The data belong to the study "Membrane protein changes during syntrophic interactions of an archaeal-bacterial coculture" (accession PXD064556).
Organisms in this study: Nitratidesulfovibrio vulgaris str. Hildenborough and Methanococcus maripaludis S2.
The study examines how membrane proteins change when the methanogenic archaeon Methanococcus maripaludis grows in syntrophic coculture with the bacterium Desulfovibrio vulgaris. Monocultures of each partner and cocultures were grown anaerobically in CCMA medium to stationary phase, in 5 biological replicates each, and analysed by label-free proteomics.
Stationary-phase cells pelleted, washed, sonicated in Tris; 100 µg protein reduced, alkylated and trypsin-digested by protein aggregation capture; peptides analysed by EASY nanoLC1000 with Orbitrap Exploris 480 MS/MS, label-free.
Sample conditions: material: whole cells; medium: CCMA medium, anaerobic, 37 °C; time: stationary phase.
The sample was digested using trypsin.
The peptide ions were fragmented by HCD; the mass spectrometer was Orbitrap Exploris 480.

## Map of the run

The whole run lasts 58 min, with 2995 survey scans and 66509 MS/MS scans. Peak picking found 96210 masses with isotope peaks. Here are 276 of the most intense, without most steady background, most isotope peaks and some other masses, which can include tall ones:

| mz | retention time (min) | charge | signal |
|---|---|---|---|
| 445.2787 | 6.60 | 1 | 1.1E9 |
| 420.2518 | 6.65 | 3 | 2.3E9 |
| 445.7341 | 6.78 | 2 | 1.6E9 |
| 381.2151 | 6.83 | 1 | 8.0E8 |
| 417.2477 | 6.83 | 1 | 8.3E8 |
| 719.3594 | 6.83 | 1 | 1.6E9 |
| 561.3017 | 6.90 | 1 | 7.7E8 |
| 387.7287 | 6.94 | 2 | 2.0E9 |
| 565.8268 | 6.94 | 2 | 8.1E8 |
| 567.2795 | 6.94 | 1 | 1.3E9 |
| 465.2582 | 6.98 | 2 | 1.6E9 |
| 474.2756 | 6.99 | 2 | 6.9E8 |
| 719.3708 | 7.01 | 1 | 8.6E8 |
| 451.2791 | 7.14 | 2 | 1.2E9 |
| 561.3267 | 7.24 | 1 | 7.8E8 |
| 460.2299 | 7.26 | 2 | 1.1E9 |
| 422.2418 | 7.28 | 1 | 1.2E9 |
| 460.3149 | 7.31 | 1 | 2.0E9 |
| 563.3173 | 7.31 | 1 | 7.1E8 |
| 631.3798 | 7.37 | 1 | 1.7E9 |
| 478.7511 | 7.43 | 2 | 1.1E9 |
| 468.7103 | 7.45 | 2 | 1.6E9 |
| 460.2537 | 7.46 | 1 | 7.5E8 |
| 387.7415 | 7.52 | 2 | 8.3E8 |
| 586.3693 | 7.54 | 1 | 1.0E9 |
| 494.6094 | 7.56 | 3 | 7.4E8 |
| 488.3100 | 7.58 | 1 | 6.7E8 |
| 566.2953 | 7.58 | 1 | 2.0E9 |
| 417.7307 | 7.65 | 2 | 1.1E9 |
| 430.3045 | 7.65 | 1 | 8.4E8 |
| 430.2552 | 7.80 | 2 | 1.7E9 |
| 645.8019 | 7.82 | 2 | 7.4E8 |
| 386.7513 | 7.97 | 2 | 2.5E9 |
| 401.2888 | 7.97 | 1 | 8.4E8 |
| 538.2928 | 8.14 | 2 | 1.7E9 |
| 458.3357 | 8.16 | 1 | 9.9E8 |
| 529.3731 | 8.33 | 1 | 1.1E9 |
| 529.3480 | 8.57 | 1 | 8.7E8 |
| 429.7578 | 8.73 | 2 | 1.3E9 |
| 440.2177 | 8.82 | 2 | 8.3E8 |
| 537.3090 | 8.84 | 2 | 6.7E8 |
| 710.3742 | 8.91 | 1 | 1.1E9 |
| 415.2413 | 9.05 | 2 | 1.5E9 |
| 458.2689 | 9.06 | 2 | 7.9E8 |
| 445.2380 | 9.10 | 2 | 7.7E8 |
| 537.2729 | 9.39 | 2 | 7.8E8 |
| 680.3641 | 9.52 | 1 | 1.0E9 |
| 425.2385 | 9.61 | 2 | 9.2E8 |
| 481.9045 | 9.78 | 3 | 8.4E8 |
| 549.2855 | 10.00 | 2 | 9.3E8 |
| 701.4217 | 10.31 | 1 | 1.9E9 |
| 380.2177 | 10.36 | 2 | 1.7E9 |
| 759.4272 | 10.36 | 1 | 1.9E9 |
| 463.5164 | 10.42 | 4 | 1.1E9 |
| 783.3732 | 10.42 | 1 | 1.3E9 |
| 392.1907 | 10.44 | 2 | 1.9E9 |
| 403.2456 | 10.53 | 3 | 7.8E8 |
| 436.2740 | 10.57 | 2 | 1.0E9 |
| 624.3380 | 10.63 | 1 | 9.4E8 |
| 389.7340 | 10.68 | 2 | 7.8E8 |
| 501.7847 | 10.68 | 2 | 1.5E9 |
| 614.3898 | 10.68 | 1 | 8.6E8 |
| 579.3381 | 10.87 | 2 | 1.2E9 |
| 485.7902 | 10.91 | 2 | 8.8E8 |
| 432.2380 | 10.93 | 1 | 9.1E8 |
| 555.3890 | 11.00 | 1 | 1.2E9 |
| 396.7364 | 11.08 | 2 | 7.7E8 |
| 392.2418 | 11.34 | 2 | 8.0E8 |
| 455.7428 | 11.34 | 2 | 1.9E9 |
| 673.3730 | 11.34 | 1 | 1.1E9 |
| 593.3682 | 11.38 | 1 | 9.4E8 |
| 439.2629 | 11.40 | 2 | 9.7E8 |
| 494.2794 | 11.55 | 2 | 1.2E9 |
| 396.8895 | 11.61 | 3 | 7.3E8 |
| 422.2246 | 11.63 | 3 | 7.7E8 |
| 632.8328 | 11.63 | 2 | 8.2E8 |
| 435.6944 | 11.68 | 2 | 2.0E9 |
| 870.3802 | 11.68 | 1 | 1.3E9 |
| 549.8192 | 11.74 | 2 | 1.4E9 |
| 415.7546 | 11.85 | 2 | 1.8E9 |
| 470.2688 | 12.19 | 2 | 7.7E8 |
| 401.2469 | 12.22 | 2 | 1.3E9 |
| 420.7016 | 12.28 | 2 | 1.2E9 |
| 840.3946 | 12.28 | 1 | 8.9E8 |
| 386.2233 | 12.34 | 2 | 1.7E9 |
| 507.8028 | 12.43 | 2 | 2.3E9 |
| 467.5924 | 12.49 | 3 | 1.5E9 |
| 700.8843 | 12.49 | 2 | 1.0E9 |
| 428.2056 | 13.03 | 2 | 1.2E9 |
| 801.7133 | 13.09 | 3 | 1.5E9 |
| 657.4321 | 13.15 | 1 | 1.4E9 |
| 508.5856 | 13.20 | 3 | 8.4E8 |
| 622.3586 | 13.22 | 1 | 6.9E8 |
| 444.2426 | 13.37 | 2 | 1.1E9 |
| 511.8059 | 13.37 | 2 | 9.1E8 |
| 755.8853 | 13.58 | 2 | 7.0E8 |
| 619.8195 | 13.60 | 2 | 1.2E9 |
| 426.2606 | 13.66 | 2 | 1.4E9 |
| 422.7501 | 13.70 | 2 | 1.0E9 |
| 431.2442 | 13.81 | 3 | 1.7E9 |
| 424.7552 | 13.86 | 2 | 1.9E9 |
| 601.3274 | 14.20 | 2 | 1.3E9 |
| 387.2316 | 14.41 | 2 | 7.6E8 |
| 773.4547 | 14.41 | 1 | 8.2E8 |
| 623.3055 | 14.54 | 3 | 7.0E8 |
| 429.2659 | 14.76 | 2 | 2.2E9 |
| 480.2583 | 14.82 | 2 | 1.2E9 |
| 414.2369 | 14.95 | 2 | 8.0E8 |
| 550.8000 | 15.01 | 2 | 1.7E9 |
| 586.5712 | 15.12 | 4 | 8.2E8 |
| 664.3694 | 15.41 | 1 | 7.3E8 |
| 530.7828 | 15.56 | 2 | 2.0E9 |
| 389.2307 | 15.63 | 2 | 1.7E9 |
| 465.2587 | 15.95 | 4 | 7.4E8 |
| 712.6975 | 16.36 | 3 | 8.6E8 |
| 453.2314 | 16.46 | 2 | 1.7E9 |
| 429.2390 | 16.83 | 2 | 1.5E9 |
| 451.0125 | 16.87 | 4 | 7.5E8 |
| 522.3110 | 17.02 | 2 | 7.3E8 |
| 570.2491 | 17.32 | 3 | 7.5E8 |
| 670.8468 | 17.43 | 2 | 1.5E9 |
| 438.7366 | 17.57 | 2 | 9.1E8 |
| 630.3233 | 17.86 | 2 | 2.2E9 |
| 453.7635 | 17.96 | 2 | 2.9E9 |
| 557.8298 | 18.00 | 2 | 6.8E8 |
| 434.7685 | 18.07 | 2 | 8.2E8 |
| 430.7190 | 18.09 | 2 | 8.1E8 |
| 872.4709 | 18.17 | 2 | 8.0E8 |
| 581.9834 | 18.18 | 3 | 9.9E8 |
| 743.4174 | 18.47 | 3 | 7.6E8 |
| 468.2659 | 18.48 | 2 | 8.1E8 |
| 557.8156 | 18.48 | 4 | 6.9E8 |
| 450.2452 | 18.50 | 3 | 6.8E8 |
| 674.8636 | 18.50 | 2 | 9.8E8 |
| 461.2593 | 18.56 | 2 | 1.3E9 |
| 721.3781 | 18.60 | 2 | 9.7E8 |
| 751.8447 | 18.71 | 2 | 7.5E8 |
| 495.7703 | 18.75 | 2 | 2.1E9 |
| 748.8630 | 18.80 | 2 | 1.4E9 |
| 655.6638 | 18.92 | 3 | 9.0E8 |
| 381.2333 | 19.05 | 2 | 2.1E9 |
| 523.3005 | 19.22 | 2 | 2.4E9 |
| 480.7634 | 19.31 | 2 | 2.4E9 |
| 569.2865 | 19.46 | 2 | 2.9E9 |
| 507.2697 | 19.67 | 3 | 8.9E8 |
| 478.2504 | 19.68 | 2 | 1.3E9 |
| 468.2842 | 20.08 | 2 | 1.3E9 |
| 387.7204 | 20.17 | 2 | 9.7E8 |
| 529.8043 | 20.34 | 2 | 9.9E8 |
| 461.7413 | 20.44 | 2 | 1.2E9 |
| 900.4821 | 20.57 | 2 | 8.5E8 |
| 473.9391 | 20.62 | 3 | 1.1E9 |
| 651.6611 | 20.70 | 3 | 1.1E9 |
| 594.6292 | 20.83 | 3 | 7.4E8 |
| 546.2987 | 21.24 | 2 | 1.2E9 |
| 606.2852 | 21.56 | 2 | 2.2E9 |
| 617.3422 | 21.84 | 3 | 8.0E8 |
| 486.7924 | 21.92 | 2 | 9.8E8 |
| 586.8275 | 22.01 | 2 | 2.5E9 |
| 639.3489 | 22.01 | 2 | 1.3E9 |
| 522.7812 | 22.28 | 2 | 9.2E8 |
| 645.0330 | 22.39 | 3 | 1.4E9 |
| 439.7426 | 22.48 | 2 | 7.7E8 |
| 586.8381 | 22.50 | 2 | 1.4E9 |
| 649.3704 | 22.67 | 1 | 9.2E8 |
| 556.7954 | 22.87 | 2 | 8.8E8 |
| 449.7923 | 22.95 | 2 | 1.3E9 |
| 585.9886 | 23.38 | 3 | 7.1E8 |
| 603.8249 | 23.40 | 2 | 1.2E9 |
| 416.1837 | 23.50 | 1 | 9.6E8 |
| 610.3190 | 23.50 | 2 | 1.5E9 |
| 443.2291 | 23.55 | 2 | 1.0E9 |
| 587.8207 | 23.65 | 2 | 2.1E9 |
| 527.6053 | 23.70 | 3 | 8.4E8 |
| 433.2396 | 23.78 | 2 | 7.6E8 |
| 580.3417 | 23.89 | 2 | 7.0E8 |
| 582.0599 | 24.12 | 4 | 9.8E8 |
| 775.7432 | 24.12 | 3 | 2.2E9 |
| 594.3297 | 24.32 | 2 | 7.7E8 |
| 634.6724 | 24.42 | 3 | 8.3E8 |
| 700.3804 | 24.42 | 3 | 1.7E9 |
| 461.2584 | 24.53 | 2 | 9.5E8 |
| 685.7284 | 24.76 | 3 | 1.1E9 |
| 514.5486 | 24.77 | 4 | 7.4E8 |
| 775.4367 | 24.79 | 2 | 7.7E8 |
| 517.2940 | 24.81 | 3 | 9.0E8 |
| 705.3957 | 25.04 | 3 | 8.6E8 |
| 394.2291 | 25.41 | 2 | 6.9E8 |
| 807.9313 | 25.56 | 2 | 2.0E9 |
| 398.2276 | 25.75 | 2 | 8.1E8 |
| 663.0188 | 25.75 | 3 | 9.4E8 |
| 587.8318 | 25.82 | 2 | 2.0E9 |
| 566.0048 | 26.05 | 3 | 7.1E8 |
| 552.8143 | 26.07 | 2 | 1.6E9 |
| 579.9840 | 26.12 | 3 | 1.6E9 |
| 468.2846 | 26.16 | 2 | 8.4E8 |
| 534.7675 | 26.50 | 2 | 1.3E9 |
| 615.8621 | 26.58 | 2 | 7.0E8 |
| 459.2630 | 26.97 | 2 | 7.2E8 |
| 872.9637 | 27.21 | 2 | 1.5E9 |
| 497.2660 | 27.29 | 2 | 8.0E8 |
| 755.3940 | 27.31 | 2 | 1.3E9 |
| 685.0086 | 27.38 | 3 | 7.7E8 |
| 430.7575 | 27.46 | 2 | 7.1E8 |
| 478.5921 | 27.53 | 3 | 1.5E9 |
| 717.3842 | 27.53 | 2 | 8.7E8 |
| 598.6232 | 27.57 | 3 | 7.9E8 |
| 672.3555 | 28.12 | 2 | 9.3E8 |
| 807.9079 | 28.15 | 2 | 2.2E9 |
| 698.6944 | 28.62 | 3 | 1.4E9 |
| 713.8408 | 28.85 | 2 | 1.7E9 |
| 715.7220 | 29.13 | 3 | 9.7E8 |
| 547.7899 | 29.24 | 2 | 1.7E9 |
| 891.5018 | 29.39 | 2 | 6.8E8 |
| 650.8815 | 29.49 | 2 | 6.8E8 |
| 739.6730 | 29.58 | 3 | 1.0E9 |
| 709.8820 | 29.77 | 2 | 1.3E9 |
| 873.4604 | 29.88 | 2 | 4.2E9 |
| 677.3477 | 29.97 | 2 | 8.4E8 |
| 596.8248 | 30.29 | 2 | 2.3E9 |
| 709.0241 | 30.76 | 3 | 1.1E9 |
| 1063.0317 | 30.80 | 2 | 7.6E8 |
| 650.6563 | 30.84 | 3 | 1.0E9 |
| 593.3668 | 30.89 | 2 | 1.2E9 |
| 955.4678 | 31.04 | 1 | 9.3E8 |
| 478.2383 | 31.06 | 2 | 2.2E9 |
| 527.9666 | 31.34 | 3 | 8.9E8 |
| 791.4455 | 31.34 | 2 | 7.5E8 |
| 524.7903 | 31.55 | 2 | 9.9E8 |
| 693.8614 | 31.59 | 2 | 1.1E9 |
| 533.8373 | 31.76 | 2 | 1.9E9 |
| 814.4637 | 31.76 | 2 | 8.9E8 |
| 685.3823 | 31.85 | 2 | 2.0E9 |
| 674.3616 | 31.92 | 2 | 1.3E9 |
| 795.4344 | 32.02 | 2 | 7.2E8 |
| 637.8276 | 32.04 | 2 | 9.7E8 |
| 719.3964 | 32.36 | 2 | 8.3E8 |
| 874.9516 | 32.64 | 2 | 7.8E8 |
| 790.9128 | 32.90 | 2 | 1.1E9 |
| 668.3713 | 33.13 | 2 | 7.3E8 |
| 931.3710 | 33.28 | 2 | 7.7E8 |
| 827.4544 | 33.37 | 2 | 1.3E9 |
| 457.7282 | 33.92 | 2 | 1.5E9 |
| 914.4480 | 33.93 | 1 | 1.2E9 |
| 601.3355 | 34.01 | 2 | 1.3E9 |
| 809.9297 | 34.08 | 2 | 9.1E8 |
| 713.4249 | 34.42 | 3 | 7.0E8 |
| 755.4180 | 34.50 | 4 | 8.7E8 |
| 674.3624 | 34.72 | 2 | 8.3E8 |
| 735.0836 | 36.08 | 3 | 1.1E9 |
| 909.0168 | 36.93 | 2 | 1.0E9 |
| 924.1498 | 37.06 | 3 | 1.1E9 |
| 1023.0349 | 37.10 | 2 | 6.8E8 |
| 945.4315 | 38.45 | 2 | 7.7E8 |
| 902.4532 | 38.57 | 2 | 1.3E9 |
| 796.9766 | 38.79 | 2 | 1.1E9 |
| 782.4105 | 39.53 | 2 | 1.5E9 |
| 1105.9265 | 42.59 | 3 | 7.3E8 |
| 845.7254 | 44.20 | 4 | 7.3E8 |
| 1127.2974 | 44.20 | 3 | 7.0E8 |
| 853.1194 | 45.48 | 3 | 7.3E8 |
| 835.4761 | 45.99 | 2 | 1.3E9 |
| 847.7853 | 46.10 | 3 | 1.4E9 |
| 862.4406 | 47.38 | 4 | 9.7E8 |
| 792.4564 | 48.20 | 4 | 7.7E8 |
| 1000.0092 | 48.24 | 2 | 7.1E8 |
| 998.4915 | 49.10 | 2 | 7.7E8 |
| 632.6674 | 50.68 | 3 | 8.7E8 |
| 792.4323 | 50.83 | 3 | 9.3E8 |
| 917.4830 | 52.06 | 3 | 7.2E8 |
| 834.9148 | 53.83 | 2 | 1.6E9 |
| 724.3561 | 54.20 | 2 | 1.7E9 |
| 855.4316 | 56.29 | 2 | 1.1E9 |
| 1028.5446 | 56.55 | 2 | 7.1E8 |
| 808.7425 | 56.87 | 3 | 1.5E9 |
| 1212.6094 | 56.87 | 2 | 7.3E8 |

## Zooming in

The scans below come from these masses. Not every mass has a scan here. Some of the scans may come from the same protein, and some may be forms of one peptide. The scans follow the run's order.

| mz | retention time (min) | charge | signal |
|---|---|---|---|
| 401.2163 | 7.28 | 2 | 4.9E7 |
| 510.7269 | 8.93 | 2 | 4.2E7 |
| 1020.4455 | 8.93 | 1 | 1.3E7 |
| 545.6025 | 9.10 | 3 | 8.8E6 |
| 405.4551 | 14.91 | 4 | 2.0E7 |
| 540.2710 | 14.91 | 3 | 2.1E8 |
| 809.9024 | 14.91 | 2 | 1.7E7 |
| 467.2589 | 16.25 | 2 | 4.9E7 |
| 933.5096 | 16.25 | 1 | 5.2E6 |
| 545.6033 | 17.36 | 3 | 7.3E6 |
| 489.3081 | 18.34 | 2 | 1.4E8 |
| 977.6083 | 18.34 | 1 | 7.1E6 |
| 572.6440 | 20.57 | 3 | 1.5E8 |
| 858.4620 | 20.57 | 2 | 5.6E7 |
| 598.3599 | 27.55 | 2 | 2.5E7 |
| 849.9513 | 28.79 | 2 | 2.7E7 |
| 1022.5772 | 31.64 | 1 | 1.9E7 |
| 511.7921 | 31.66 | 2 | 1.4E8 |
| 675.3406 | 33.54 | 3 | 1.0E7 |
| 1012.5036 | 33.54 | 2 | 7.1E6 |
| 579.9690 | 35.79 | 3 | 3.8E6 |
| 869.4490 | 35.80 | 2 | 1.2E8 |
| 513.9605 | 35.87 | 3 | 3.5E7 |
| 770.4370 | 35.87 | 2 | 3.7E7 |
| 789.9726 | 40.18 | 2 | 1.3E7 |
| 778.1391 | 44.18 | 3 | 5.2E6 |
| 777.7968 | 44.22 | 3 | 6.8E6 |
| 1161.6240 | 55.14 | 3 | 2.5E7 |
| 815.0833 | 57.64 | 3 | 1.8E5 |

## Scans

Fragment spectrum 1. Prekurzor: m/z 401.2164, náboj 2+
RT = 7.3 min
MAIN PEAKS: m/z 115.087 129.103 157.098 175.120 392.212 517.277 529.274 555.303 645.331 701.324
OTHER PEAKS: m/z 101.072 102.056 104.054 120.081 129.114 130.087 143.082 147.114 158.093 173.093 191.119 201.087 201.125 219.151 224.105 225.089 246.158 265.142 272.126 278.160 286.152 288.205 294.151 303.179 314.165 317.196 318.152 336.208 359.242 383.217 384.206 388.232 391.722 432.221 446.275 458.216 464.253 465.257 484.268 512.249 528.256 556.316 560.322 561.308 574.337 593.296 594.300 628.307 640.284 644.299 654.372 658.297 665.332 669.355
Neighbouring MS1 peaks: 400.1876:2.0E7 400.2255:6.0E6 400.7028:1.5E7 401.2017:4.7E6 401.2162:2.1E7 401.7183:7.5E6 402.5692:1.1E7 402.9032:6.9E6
Proposed peptide: GVQEAAAR
Estimated confidence: near certain
Ions assigned:
175.120 y1
246.158 y2
317.196 y3
388.232 y4
517.277 y5
645.331 y6
157.098 b2
158.093 y1-NH3
628.307 y6-NH3
314.165 y6-H2O++
129.103 a2
392.212 precursor-H2O++
272.126 int. EAA
101.072 immonium Q
102.056 immonium E
129.114 immonium R

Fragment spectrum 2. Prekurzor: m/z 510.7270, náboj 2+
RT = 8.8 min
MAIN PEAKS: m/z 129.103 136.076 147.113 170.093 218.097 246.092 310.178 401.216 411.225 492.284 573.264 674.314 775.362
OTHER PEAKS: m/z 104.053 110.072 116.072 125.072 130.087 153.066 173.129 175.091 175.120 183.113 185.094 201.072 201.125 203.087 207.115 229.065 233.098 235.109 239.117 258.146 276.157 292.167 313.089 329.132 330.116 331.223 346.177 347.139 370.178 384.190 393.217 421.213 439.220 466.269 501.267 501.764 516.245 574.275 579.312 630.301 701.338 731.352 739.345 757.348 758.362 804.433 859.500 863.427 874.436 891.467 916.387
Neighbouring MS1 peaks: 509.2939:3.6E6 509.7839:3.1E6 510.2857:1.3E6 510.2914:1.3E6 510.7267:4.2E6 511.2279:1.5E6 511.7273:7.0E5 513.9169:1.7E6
Proposed peptide: NMTTGDPER
Estimated confidence: near certain
Ions assigned:
175.120 y1
401.216 y3
516.245 y4
573.264 y5
674.314 y6
775.362 y7
246.092 b2
347.139 b3
384.190 y3-NH3
757.348 y7-H2O
229.065 b2-NH3
329.132 b3-H2O
330.116 b3-NH3
218.097 a2
233.098 int. MT
104.053 immonium M

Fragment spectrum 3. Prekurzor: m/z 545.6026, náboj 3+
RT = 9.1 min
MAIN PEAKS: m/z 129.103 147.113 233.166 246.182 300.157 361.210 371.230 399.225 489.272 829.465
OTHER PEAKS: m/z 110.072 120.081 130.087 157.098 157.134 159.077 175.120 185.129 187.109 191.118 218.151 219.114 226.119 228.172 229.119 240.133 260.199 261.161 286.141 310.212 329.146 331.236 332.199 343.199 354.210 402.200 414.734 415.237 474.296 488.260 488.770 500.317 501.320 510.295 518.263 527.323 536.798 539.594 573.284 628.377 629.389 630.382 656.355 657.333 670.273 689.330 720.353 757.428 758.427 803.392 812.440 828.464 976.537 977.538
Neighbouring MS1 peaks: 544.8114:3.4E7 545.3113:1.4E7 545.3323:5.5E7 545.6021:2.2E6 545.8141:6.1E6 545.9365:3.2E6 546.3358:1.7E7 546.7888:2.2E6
Proposed peptide: EKGEEDKVFAAM(+15.99)HK
Estimated confidence: very likely
Ions assigned:
147.113 y1
573.284 y5
720.353 y6
689.330 y12++
129.103 y1-H2O
130.087 y1-NH3
656.355 y6-CH4SO
240.133 b2-H2O
670.273 b6-H2O
539.594 precursor-H2O+++
110.072 immonium H
120.081 immonium F

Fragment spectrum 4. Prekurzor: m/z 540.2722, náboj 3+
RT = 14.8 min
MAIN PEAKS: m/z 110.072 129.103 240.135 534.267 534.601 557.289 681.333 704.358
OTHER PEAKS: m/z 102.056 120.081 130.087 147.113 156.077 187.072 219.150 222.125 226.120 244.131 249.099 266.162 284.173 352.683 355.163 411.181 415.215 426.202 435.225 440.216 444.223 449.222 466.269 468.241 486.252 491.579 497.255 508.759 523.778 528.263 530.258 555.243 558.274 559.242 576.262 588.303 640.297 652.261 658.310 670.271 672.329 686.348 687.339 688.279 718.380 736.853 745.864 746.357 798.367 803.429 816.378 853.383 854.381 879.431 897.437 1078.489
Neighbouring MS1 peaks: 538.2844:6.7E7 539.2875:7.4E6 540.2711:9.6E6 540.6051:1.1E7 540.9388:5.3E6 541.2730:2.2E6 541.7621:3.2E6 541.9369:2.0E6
Against scan 3, this peptide measures about 15.99 Da lighter. Shared peaks include that scan's y1. Shifted by that mass, divided by the ion's charge: scan 3's y5 to 557.289, y6 to 704.358, y12++ to 681.333.
Proposed peptide: EKGEEDKVFAAMHK
Estimated confidence: near certain
Ions assigned:
147.113 y1
284.173 y2
415.215 y3
486.252 y4
557.289 y5
704.358 y6
352.683 y6++
803.429 y7
466.269 y8++
523.778 y9++
588.303 y10++
681.333 y12++
497.255 y13+++
688.279 b6
816.378 b7
736.853 b13++
129.103 y1-H2O
130.087 y1-NH3
266.162 y2-H2O
468.241 y4-H2O
687.339 y6-NH3
672.329 y12-H2O++
240.135 b2-H2O
426.202 b4-H2O
555.243 b5-H2O
670.271 b6-H2O
798.367 b7-H2O
897.437 b8-H2O
449.222 b8-H2O++
558.274 b10-H2O++
102.056 a1
534.267 precursor-H2O+++
187.072 int. GE
244.131 int. DK
411.181 int. AAMH
110.072 immonium H
120.081 immonium F
534.601 precursor-H2O+++ isotope

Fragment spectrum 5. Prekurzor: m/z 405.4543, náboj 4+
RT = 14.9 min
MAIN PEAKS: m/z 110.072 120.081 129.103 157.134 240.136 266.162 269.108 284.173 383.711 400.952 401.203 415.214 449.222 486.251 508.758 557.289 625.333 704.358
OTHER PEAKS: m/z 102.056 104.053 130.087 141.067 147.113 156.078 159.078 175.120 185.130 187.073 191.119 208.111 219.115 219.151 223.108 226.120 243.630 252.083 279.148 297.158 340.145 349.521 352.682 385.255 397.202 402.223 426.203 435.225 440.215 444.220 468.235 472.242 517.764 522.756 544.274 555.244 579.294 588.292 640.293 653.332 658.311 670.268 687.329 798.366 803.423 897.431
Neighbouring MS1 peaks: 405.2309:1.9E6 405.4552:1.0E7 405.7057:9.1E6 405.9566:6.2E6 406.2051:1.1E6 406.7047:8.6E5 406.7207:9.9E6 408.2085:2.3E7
Same neutral mass as scan 4, in a different charge state and at about the same time. Shared peaks include scan 4's y1, y2, y3, y4, y5, y6, y6++ and y7.
Proposed peptide: EKGEEDKVFAAMHK
Estimated confidence: near certain
Ions assigned:
147.113 y1
284.173 y2
415.214 y3
208.111 y3++
486.251 y4
243.630 y4++
557.289 y5
279.148 y5++
704.358 y6
352.682 y6++
803.423 y7
349.521 y9+++
129.103 y1-H2O
130.087 y1-NH3
266.162 y2-H2O
397.202 y3-H2O
687.329 y6-NH3
579.294 y10-H2O++
240.136 b2-H2O
297.158 b3-H2O
426.203 b4-H2O
555.244 b5-H2O
670.268 b6-H2O
798.366 b7-H2O
897.431 b8-H2O
449.222 b8-H2O++
522.756 b9-H2O++
102.056 a1
400.952 precursor-H2O++++
401.203 precursor-NH3++++
159.078 int. GE-CO
187.073 int. GE
191.119 int. FA-CO
219.115 int. FA
269.108 int. MH
340.145 int. AMH
472.242 int. EDKV
104.053 immonium M
110.072 immonium H
120.081 immonium F

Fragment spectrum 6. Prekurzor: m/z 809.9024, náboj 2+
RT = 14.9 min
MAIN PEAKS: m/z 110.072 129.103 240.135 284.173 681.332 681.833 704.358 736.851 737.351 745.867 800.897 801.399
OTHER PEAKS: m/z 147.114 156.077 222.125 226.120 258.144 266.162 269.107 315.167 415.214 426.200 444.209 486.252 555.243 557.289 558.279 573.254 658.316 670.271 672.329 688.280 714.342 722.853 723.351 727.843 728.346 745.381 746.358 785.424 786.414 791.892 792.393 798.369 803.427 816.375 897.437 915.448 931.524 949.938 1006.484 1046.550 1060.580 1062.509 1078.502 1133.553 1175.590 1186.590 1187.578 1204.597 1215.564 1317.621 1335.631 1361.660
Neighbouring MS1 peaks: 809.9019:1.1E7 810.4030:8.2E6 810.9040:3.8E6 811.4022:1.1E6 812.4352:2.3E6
The same neutral mass as scan 5, at another charge and at about the same time. Recurring here: that scan's y1, y2, y3, y4, y5, y6 and y7.
Proposed peptide: EKGEEDKVFAAMHK
Estimated confidence: near certain
Ions assigned:
147.114 y1
284.173 y2
415.214 y3
486.252 y4
557.289 y5
704.358 y6
803.427 y7
931.524 y8
1046.550 y9
1175.590 y10
1361.660 y12
681.332 y12++
745.381 y13++
258.144 b2
315.167 b3
444.209 b4
573.254 b5
688.280 b6
816.375 b7
915.448 b8
1062.509 b9
1133.553 b10
1204.597 b11
1335.631 b12
736.851 b13++
129.103 y1-H2O
266.162 y2-H2O
672.329 y12-H2O++
240.135 b2-H2O
426.200 b4-H2O
555.243 b5-H2O
670.271 b6-H2O
798.369 b7-H2O
897.437 b8-H2O
558.279 b10-H2O++
1186.590 b11-H2O
1317.621 b12-H2O
727.843 b13-H2O++
800.897 precursor-H2O++
269.107 int. MH
110.072 immonium H
681.833 y12++ isotope
728.346 b13-H2O++ isotope
737.351 b13++ isotope
801.399 precursor-H2O++ isotope

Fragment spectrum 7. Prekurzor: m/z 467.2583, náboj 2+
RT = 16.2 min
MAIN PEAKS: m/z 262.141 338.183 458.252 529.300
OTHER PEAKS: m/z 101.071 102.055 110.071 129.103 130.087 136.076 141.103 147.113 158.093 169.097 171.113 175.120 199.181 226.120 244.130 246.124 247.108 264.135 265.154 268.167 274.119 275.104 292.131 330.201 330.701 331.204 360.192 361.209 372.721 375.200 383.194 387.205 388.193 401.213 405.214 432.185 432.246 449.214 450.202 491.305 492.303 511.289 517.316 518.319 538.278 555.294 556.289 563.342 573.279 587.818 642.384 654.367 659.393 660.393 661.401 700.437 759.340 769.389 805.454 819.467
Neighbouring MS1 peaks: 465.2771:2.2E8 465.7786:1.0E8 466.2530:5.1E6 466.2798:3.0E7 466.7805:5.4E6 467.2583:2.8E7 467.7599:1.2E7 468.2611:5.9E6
Proposed peptide: QYIPAVDK
Estimated confidence: near certain
Ions assigned:
147.113 y1
262.141 y2
361.209 y3
432.246 y4
529.300 y5
265.154 y5++
642.384 y6
805.454 y7
292.131 b2
405.214 b3
129.103 y1-H2O
130.087 y1-NH3
244.130 y2-H2O
511.289 y5-H2O
274.119 b2-H2O
275.104 b2-NH3
387.205 b3-H2O
555.294 b5-H2O
654.367 b6-H2O
769.389 b7-H2O
101.071 a1
264.135 a2
458.252 precursor-H2O++
141.103 int. PA-CO
169.097 int. PA
171.113 int. AV
268.167 int. PAV
383.194 int. PAVD
136.076 immonium Y

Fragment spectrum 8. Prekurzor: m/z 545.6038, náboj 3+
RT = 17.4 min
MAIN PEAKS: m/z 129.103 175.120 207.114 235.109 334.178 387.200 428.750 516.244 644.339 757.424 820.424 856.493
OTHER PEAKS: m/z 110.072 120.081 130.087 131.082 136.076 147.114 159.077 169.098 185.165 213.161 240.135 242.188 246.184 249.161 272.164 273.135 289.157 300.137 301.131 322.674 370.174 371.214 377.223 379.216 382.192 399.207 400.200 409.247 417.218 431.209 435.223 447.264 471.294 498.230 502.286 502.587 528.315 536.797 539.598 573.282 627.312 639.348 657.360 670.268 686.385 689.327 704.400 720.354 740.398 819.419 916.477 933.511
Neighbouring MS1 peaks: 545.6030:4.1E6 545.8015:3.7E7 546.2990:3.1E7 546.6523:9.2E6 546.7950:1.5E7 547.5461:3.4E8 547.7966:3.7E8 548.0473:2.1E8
Same precursor as scan 3, but 8 min later. Recurring here: that scan's y1, y5, y6 and y12++.
Proposed peptide: EKGEEDKVFAAM(+15.99)HK
Estimated confidence: very likely
Ions assigned:
147.114 y1
431.209 y3
573.282 y5
720.354 y6
819.419 y7
689.327 y12++
502.587 y13+++
129.103 y1-H2O
130.087 y1-NH3
240.135 b2-H2O
670.268 b6-H2O
539.598 precursor-H2O+++
110.072 immonium H
120.081 immonium F
Apparently also in the isolation window: SFVLKEPDR [z=2] - y1 175.120, b2 235.109, b3 334.178, y3 387.200, b4 447.264, y4 516.244, y5 644.339, b6 704.400, y6 757.424, y7 856.493, b8 916.477

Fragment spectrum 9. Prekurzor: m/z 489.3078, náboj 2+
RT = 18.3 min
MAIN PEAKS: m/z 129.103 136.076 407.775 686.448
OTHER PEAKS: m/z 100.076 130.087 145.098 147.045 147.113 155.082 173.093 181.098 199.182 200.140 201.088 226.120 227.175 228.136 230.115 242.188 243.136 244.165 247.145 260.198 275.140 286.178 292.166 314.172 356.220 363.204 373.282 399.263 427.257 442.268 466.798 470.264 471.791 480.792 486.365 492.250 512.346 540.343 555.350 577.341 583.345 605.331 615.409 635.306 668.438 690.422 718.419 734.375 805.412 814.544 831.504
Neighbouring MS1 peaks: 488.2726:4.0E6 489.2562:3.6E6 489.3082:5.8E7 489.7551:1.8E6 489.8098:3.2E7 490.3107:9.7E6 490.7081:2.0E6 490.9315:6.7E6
Proposed peptide: YKAEILLK
Estimated confidence: near certain
Ions assigned:
147.113 y1
260.198 y2
373.282 y3
486.365 y4
615.409 y5
686.448 y6
814.544 y7
407.775 y7++
292.166 b2
363.204 b3
492.250 b4
605.331 b5
718.419 b6
831.504 b7
129.103 y1-H2O
130.087 y1-NH3
242.188 y2-H2O
668.438 y6-H2O
399.263 y7-NH3++
275.140 b2-NH3
577.341 a5
690.422 a6
480.792 precursor-NH3++
173.093 int. AE-CO
199.182 int. IL-CO
200.140 int. KA
201.088 int. AE
227.175 int. IL
243.136 int. EI
314.172 int. AEI
356.220 int. EIL
427.257 int. AEIL
442.268 int. KAEI
136.076 immonium Y

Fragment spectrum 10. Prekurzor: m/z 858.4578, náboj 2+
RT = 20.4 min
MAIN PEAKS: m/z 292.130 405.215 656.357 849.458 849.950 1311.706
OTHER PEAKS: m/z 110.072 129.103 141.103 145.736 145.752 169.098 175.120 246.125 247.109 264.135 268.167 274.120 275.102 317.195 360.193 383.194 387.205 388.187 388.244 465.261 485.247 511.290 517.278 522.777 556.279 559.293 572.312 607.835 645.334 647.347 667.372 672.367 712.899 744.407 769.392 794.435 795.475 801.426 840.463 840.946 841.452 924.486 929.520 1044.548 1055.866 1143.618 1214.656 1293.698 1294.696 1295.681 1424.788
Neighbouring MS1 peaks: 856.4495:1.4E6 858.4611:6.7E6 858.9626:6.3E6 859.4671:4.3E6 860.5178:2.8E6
Compared with scan 7, the neutral mass is about 782.40 Da heavier. Shared peaks include that scan's b2 and b3. Moved by the same mass: that scan's y1 to 929.520 (y9 here), y2 to 1044.548 (y10 here), y3 to 1143.618 (y11 here), y4 to 1214.656 (y12 here), y5 to 1311.706 (y13 here).
Proposed peptide: QYIPAVDKGVQEAAAR
Estimated confidence: near certain
Ions assigned:
175.120 y1
317.195 y3
517.278 y5
645.334 y6
744.407 y7
801.426 y8
929.520 y9
465.261 y9++
1044.548 y10
522.777 y10++
1143.618 y11
572.312 y11++
1214.656 y12
607.835 y12++
1311.706 y13
656.357 y13++
1424.788 y14
712.899 y14++
794.435 y15++
292.130 b2
405.215 b3
1293.698 y13-H2O
647.347 y13-H2O++
274.120 b2-H2O
275.102 b2-NH3
387.205 b3-H2O
388.187 b3-NH3
556.279 b5-NH3
769.392 b7-H2O
264.135 a2
849.458 precursor-H2O++
849.950 precursor-NH3++
141.103 int. PA-CO
169.098 int. PA
268.167 int. PAV
383.194 int. PAVD
511.290 int. PAVDK

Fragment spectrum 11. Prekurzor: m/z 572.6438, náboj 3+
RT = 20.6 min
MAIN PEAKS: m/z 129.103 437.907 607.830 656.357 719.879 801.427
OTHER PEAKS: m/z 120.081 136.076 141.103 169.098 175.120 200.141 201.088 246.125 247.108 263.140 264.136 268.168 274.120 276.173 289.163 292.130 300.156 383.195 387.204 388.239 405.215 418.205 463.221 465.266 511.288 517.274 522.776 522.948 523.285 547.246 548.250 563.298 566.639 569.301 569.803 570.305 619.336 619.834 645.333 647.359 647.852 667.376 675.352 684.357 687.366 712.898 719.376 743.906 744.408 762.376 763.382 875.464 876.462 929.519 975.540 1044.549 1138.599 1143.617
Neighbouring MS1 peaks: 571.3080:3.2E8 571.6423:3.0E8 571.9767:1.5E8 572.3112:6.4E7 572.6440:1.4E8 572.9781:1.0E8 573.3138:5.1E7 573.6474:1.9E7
Same neutral mass as scan 10, at another charge and at about the same time. The peaks in common include that scan's y9, y9++, y10, y10++, y11, y12++, y13++ and y14++.
Proposed peptide: QYIPAVDKGVQEAAAR
Estimated confidence: near certain
Ions assigned:
175.120 y1
517.274 y5
645.333 y6
744.408 y7
801.427 y8
929.519 y9
465.266 y9++
1044.549 y10
522.776 y10++
1143.617 y11
607.830 y12++
656.357 y13++
437.907 y13+++
712.898 y14++
292.130 b2
405.215 b3
647.359 y13-H2O++
647.852 y13-NH3++
274.120 b2-H2O
387.204 b3-H2O
264.136 a2
566.639 precursor-H2O+++
141.103 int. PA-CO
169.098 int. PA
201.088 int. EA
268.168 int. PAV
383.195 int. PAVD
511.288 int. PAVDK
136.076 immonium Y
Apparently also in the isolation window: FKAEVYVLSKEEGGR [z=3] - b2 276.173, y3 289.163, y4 418.205, y5 547.246, y7 762.376, y8 875.464

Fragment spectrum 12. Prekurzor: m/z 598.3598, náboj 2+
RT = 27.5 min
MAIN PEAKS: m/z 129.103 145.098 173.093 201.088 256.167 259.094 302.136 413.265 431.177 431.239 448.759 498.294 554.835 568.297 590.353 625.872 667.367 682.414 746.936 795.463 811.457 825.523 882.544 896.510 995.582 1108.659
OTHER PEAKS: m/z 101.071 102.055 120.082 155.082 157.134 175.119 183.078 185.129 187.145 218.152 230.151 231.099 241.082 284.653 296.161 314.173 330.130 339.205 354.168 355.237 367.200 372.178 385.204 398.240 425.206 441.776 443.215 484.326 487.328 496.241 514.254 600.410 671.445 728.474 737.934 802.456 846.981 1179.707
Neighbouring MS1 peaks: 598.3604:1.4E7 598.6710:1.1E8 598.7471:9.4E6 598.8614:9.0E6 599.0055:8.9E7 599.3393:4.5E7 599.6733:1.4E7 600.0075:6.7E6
Proposed peptide: EALGPGAIVAVAK
Estimated confidence: near certain
Ions assigned:
218.152 y2
487.328 y5
600.410 y6
671.445 y7
728.474 y8
825.523 y9
413.265 y9++
882.544 y10
441.776 y10++
201.088 b2
314.173 b3
129.103 y1-H2O
183.078 b2-H2O
296.161 b3-H2O
102.055 a1
173.093 a2
339.205 int. ALGP
355.237 int. AIVA
Apparently also in the isolation window: TAEELAAIVTKVHGAGAR [z=3] - y1 175.119, b3 302.136, b4 431.177, y5 431.239, y6 568.297, y7 667.367, y8 795.463, y9 896.510, y10 995.582, y11 1108.659, y12 1179.707

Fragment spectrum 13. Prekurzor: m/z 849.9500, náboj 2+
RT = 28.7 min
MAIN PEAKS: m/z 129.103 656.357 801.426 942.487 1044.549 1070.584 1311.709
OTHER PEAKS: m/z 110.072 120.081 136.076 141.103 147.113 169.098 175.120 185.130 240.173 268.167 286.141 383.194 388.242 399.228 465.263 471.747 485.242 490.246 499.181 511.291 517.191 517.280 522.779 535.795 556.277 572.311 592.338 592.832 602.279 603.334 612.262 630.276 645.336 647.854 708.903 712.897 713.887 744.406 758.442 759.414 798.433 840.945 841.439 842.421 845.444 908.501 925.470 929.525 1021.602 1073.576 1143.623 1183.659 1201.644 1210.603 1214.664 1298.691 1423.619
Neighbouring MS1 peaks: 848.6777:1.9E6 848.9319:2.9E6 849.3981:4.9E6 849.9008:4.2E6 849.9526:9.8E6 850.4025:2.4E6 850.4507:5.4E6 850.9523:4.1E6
Compared with scan 10, the neutral mass is about 17.02 Da lighter. Recurring here: that scan's y10, y10++, y11, y11++, y12, y13, y13++ and y14++.
Proposed peptide: (-17.03)-QYIPAVDKGVQEAAAR
Estimated confidence: near certain
Ions assigned:
175.120 y1
517.280 y5
645.336 y6
744.406 y7
801.426 y8
929.525 y9
465.263 y9++
1044.549 y10
522.779 y10++
1143.623 y11
572.311 y11++
1214.664 y12
1311.709 y13
656.357 y13++
712.897 y14++
485.242 b4
556.277 b5
647.854 y13-NH3++
840.945 precursor-H2O++
841.439 precursor-NH3++
141.103 int. PA-CO
169.098 int. PA
268.167 int. PAV
286.141 int. AVD
383.194 int. PAVD
511.291 int. PAVDK
136.076 immonium Y

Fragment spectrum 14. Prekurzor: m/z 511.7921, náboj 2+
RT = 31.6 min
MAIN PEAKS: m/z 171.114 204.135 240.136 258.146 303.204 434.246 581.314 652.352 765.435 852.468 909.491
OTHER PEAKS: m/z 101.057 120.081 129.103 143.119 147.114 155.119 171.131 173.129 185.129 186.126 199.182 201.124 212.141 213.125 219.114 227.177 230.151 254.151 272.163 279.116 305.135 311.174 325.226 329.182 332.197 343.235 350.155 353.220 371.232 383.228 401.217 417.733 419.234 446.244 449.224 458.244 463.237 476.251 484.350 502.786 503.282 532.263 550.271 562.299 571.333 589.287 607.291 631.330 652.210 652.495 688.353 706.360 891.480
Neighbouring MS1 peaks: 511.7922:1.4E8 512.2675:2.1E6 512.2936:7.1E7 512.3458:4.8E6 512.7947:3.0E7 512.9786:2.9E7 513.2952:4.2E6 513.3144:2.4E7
Proposed peptide: LGSLAFMVGK
Estimated confidence: near certain
Ions assigned:
147.114 y1
204.135 y2
303.204 y3
434.246 y4
581.314 y5
652.352 y6
765.435 y7
852.468 y8
909.491 y9
171.114 b2
258.146 b3
371.232 b4
129.103 y1-H2O
186.126 y2-H2O
417.733 y8-H2O++
891.480 y9-H2O
446.244 y9-H2O++
240.136 b3-H2O
353.220 b4-H2O
143.119 a2
230.151 a3
343.235 a4
502.786 precursor-H2O++
503.282 precursor-NH3++
173.129 int. SL-CO
185.129 int. LA
201.124 int. SL
219.114 int. AF
254.151 int. SLA-H2O
272.163 int. SLA
279.116 int. FM
329.182 int. GSLA
332.197 int. LAF
350.155 int. AFM
419.234 int. SLAF
449.224 int. AFMV
463.237 int. LAFM
120.081 immonium F

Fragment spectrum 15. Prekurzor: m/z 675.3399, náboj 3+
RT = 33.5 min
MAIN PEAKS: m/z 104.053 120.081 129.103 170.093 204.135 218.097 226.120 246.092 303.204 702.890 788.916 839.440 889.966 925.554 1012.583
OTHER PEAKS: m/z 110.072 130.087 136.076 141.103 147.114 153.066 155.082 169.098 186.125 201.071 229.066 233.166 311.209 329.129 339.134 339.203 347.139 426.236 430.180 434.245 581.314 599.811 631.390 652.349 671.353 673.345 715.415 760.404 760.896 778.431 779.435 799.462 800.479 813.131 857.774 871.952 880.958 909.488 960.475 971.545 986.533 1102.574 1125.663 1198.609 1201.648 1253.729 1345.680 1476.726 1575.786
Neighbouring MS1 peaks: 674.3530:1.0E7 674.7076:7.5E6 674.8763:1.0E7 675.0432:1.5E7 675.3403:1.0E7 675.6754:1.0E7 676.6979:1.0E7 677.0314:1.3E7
Relative to scan 14, the neutral mass is about 1001.43 Da heavier. Recurring here: scan 14's y1, y2, y3, y4, y5, y6 and y9.
Proposed peptide: NMTTGDPERLGSLAFMVGK
Estimated confidence: near certain
Ions assigned:
147.114 y1
204.135 y2
303.204 y3
434.245 y4
581.314 y5
652.349 y6
909.488 y9
702.890 y13++
760.404 y14++
788.916 y15++
839.440 y16++
889.966 y17++
246.092 b2
347.139 b3
129.103 y1-H2O
130.087 y1-NH3
186.125 y2-H2O
880.958 y17-H2O++
229.066 b2-NH3
329.129 b3-H2O
430.180 b4-H2O
218.097 a2
104.053 immonium M
120.081 immonium F

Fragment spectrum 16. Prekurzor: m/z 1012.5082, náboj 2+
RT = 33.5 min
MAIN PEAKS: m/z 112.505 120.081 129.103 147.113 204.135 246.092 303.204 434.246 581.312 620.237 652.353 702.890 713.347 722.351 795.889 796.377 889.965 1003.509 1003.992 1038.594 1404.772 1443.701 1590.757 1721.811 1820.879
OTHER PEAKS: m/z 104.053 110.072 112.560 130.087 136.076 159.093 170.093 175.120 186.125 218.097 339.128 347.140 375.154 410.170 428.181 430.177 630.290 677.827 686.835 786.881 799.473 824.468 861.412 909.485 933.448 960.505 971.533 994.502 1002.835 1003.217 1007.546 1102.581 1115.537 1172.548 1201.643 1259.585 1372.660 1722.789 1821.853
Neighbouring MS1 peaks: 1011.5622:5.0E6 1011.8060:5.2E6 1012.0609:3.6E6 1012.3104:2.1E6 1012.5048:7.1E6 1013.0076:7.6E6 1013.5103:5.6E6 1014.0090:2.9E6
Same neutral mass as scan 15, at another charge and at about the same time. Shared peaks include that scan's y2, y3, y4, y5, y6, y9, y13++ and y17++.
Proposed peptide: NMTTGDPERLGSLAFMVGK
Estimated confidence: near certain
Ions assigned:
147.113 y1
204.135 y2
303.204 y3
434.246 y4
581.312 y5
652.353 y6
909.485 y9
1404.772 y13
702.890 y13++
889.965 y17++
246.092 b2
347.140 b3
620.237 b6
1172.548 b11
1259.585 b12
630.290 b12++
1372.660 b13
686.835 b13++
1443.701 b14
722.351 b14++
1590.757 b15
795.889 b15++
1721.811 b16
861.412 b16++
1820.879 b17
129.103 y1-H2O
130.087 y1-NH3
186.125 y2-H2O
430.177 b4-H2O
677.827 b13-H2O++
713.347 b14-H2O++
786.881 b15-H2O++
218.097 a2
1003.509 precursor-H2O++
1003.992 precursor-NH3++
375.154 int. TTGD
104.053 immonium M
120.081 immonium F

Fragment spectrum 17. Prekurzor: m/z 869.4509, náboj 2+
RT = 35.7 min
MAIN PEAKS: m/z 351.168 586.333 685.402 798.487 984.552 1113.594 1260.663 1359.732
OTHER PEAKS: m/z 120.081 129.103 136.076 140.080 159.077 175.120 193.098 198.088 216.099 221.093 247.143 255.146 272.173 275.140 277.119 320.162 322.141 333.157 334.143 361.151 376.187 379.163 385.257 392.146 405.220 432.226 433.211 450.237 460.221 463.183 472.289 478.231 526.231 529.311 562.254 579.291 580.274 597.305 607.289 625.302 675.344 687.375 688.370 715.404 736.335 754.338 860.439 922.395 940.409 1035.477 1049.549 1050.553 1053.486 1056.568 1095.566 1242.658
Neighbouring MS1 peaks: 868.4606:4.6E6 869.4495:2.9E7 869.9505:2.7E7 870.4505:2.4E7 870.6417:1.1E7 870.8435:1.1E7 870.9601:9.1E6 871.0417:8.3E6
Proposed peptide: GTGYVFEDAIVGGSIPR
Estimated confidence: near certain
Ions assigned:
175.120 y1
272.173 y2
385.257 y3
472.289 y4
529.311 y5
586.333 y6
685.402 y7
798.487 y8
984.552 y10
1113.594 y11
1260.663 y12
1359.732 y13
159.077 b2
216.099 b3
379.163 b4
478.231 b5
625.302 b6
754.338 b7
940.409 b9
1053.486 b10
255.146 y2-NH3
1242.658 y12-H2O
198.088 b3-H2O
361.151 b4-H2O
460.221 b5-H2O
607.289 b6-H2O
736.335 b7-H2O
922.395 b9-H2O
1035.477 b10-H2O
351.168 a4
450.237 a5
597.305 a6
860.439 precursor-H2O++
193.098 int. GY-CO
221.093 int. GY
247.143 int. VF
277.119 int. FE
320.162 int. GYV
322.141 int. TGY
376.187 int. VFE
392.146 int. FED
463.183 int. FEDA
120.081 immonium F
136.076 immonium Y

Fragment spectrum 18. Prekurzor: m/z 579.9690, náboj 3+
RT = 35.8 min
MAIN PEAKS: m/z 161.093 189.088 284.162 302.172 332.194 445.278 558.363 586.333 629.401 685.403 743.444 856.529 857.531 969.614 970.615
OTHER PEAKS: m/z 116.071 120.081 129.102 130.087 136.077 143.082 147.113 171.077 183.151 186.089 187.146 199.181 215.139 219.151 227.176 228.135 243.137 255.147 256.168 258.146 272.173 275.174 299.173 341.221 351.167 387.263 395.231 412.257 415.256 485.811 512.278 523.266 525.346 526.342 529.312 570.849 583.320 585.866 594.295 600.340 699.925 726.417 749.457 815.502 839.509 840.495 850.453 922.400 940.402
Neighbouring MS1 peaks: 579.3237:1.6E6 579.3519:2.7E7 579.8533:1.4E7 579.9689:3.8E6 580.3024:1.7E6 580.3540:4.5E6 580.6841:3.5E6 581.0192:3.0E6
Same neutral mass as scan 17, at another charge and at about the same time. Recurring here: that scan's b9, y2, y5, y6 and y7.
Proposed peptide: GTGYVFEDAIVGGSIPR
Estimated confidence: very likely
Ions assigned:
272.173 y2
529.312 y5
586.333 y6
685.403 y7
940.402 b9
255.147 y2-NH3
228.135 y4-NH3++
922.400 b9-H2O
120.081 immonium F
136.077 immonium Y
Apparently also in the isolation window: STLLNALIGQK [z=2] - y1 147.113, b2 189.088, y2 275.174, b3 302.172, y3 332.194, b4 415.256, y4 445.278, y5 558.363, b6 600.340, y6 629.401, y7 743.444, y8 856.529, y9 969.614

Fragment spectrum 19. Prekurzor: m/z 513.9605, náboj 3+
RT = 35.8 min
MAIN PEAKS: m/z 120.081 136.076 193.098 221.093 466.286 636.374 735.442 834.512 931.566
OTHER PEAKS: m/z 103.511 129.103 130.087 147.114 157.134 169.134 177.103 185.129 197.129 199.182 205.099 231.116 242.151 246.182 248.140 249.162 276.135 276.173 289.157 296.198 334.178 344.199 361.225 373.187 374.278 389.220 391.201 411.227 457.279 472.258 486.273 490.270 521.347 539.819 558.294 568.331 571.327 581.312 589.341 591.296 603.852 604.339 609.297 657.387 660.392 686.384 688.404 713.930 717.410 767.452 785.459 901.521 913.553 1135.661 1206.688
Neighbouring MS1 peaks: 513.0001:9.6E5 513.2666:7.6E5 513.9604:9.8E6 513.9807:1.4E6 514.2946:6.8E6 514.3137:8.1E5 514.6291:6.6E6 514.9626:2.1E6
Proposed peptide: GYLAGFPVVDFKVK
Estimated confidence: near certain
Ions assigned:
147.114 y1
246.182 y2
374.278 y3
521.347 y4
636.374 y5
735.442 y6
834.512 y7
931.566 y8
466.286 y8++
539.819 y9++
1135.661 y10
568.331 y10++
1206.688 y11
603.852 y11++
660.392 y12++
221.093 b2
334.178 b3
129.103 y1-H2O
130.087 y1-NH3
913.553 y8-H2O
457.279 y8-H2O++
591.296 b6-H2O
193.098 a2
157.134 int. LA-CO
169.134 int. PV-CO
177.103 int. GF-CO
185.129 int. LA
197.129 int. PV
205.099 int. GF
242.151 int. LAG
276.135 int. AGF
276.173 int. FK
296.198 int. PVV
344.199 int. FPV
373.187 int. AGFP
389.220 int. LAGF
391.201 int. DFK
411.227 int. PVVD
490.270 int. VDFK
558.294 int. PVVDF
120.081 immonium F
136.076 immonium Y

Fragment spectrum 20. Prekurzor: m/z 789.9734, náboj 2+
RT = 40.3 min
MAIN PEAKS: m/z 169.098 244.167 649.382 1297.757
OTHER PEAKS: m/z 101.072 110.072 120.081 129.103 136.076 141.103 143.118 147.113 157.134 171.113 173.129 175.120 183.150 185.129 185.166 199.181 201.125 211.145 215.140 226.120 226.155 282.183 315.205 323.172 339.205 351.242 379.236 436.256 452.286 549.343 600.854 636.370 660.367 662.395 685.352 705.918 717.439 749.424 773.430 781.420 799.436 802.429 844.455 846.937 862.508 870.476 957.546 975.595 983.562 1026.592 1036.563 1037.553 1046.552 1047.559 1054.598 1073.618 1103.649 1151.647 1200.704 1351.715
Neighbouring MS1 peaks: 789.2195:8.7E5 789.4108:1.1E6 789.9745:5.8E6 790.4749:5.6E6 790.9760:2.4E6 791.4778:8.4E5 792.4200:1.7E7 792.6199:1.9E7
Proposed peptide: PALPPQLISYALAPK
Estimated confidence: near certain
Ions assigned:
147.113 y1
244.167 y2
315.205 y3
662.395 y6
749.424 y7
862.508 y8
975.595 y9
1103.649 y10
1200.704 y11
600.854 y11++
1297.757 y12
649.382 y12++
705.918 y13++
169.098 b2
282.183 b3
379.236 b4
717.439 b7
1151.647 b11
129.103 y1-H2O
226.155 y2-H2O
141.103 a2
351.242 a4
157.134 int. AL-CO
173.129 int. IS-CO
183.150 int. LP-CO
185.129 int. AL
201.125 int. IS
211.145 int. LP
226.120 int. PQ
323.172 int. PPQ
339.205 int. PQL
436.256 int. LPPQ
452.286 int. PQLI
549.343 int. PPQLI
636.370 int. PPQLIS
101.072 immonium Q
136.076 immonium Y

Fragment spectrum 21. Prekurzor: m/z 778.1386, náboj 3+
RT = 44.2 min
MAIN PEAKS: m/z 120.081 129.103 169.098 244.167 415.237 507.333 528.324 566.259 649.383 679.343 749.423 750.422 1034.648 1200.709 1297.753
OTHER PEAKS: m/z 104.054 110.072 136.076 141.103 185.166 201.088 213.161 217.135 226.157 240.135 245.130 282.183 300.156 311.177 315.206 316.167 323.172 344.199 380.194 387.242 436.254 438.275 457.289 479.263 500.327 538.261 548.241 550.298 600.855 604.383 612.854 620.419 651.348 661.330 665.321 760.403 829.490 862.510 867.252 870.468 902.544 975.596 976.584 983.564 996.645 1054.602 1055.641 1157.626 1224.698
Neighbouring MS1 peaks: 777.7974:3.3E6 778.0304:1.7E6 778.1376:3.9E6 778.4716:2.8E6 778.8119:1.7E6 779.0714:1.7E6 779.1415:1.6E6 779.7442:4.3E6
Proposed peptide: APFVLPKPALPPQLISYALAPK as its M+1 isotope
Estimated confidence: near certain
Ions assigned:
244.167 y2
315.206 y3
749.423 y7
862.510 y8
975.596 y9
1200.709 y11
600.855 y11++
1297.753 y12
649.383 y12++
902.544 y17++
169.098 b2
316.167 b3
415.237 b4
528.324 b5
1034.648 b10
129.103 y1-H2O
226.157 y2-H2O
141.103 a2
387.242 a4
500.327 a5
185.166 int. VL-CO
213.161 int. VL
217.135 int. PF-CO
245.130 int. PF
282.183 int. PAL
323.172 int. PPQ
344.199 int. PFV
507.333 int. PKPAL
604.383 int. PKPALP
120.081 immonium F
136.076 immonium Y
750.422 y7 isotope

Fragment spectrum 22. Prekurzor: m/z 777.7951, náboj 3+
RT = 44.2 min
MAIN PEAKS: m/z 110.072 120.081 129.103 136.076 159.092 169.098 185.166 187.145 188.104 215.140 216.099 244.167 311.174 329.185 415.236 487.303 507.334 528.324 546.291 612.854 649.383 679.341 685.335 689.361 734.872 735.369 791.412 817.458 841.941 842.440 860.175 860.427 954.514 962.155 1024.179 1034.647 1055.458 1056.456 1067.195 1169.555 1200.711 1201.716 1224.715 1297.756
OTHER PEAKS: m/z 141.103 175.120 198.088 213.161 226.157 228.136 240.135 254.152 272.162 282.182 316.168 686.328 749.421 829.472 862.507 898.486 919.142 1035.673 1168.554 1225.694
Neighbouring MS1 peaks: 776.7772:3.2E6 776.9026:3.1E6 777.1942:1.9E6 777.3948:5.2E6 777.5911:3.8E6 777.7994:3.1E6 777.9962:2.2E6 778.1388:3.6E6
Relative to scan 20, the neutral mass is about 752.43 Da heavier. Recurring here: that scan's y2, y7, y8, y11, y12 and y12++.
Proposed peptide: APFVLPKPALPPQLISYALAPK
Estimated confidence: very likely
Ions assigned:
244.167 y2
749.421 y7
862.507 y8
1200.711 y11
1297.756 y12
649.383 y12++
169.098 b2
316.168 b3
415.236 b4
528.324 b5
1034.647 b10
129.103 y1-H2O
226.157 y2-H2O
141.103 a2
282.182 int. PAL
507.334 int. PKPAL
120.081 immonium F
136.076 immonium Y
1201.716 y11 isotope

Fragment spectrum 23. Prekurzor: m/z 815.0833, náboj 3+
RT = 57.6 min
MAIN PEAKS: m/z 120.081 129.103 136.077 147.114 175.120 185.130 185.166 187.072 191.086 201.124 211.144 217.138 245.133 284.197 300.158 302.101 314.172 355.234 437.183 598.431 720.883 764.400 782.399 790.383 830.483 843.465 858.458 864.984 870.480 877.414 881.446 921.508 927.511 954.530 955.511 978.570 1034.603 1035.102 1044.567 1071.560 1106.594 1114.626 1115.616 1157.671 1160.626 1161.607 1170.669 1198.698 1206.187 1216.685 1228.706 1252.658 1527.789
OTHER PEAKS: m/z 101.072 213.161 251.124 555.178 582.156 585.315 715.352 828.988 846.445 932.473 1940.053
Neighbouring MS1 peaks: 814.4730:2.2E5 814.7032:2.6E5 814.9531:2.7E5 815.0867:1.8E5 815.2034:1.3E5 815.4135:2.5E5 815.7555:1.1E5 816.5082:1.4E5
Proposed peptide: DGESSDILVSGMGQLHIELSVEK
Estimated confidence: very likely
Ions assigned:
147.114 y1
954.530 y8
720.883 y13++
1527.789 y14
764.400 y14++
870.480 y16++
1071.560 y20++
302.101 b3
129.103 y1-H2O
101.072 immonium Q

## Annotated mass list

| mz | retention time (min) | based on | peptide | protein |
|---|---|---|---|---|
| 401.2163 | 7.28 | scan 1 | GVQEAAAR | Elongation factor G (Q72DP8) |
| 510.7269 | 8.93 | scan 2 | NMTTGDPER | Elongation factor G (Q72DP8) |
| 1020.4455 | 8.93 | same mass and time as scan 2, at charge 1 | NMTTGDPER | Elongation factor G (Q72DP8) |
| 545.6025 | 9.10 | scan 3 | EKGEEDKVFAAM(+15.99)HK | Elongation factor G (Q72DP8) |
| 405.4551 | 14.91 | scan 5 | EKGEEDKVFAAMHK | Elongation factor G (Q72DP8) |
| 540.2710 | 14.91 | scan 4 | EKGEEDKVFAAMHK | Elongation factor G (Q72DP8) |
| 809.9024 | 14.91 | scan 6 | EKGEEDKVFAAMHK | Elongation factor G (Q72DP8) |
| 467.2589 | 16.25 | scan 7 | QYIPAVDK | Elongation factor G (Q72DP8) |
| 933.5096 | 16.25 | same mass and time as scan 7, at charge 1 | QYIPAVDK | Elongation factor G (Q72DP8) |
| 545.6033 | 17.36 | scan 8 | EKGEEDKVFAAM(+15.99)HK | Elongation factor G (Q72DP8) |
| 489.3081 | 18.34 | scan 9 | YKAEILLK | Elongation factor G (Q72DP8) |
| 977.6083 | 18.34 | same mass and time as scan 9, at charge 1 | YKAEILLK | Elongation factor G (Q72DP8) |
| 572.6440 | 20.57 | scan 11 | QYIPAVDKGVQEAAAR | Elongation factor G (Q72DP8) |
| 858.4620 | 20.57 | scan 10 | QYIPAVDKGVQEAAAR | Elongation factor G (Q72DP8) |
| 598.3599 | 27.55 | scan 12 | EALGPGAIVAVAK | Elongation factor G (Q72DP8) |
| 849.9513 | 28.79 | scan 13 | (-17.03)-QYIPAVDKGVQEAAAR | Elongation factor G (Q72DP8) |
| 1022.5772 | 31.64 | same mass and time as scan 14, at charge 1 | LGSLAFMVGK | Elongation factor G (Q72DP8) |
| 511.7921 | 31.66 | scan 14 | LGSLAFMVGK | Elongation factor G (Q72DP8) |
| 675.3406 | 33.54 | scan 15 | NMTTGDPERLGSLAFMVGK | Elongation factor G (Q72DP8) |
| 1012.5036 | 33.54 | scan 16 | NMTTGDPERLGSLAFMVGK | Elongation factor G (Q72DP8) |
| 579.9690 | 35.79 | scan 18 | GTGYVFEDAIVGGSIPR | Elongation factor G (Q72DP8) |
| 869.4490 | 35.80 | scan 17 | GTGYVFEDAIVGGSIPR | Elongation factor G (Q72DP8) |
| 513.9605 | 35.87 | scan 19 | GYLAGFPVVDFKVK | Elongation factor G (Q72DP8) |
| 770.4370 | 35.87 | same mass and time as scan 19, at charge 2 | GYLAGFPVVDFKVK | Elongation factor G (Q72DP8) |
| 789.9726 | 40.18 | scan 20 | PALPPQLISYALAPK | Elongation factor G (Q72DP8) |
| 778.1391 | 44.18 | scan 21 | APFVLPKPALPPQLISYALAPK as its M+1 isotope | Elongation factor G (Q72DP8) |
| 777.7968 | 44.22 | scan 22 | APFVLPKPALPPQLISYALAPK | Elongation factor G (Q72DP8) |
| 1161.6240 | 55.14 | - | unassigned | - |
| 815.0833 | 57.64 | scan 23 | DGESSDILVSGMGQLHIELSVEK | Elongation factor G (Q72DP8) |

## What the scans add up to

- Scans 1, 2, 3, 4, 5, 6, 7, 8, 9, 10, 11, 12, 13, 14, 15, 16, 17, 18, 19, 20, 21, 22 and 23: 14 peptides of Elongation factor G (DVU_0881, Q72DP8, Nitratidesulfovibrio vulgaris). These scans cover residues 333-351, 358-370, 385-420, 433-455, 460-467 and 510-556 of its 688 residues.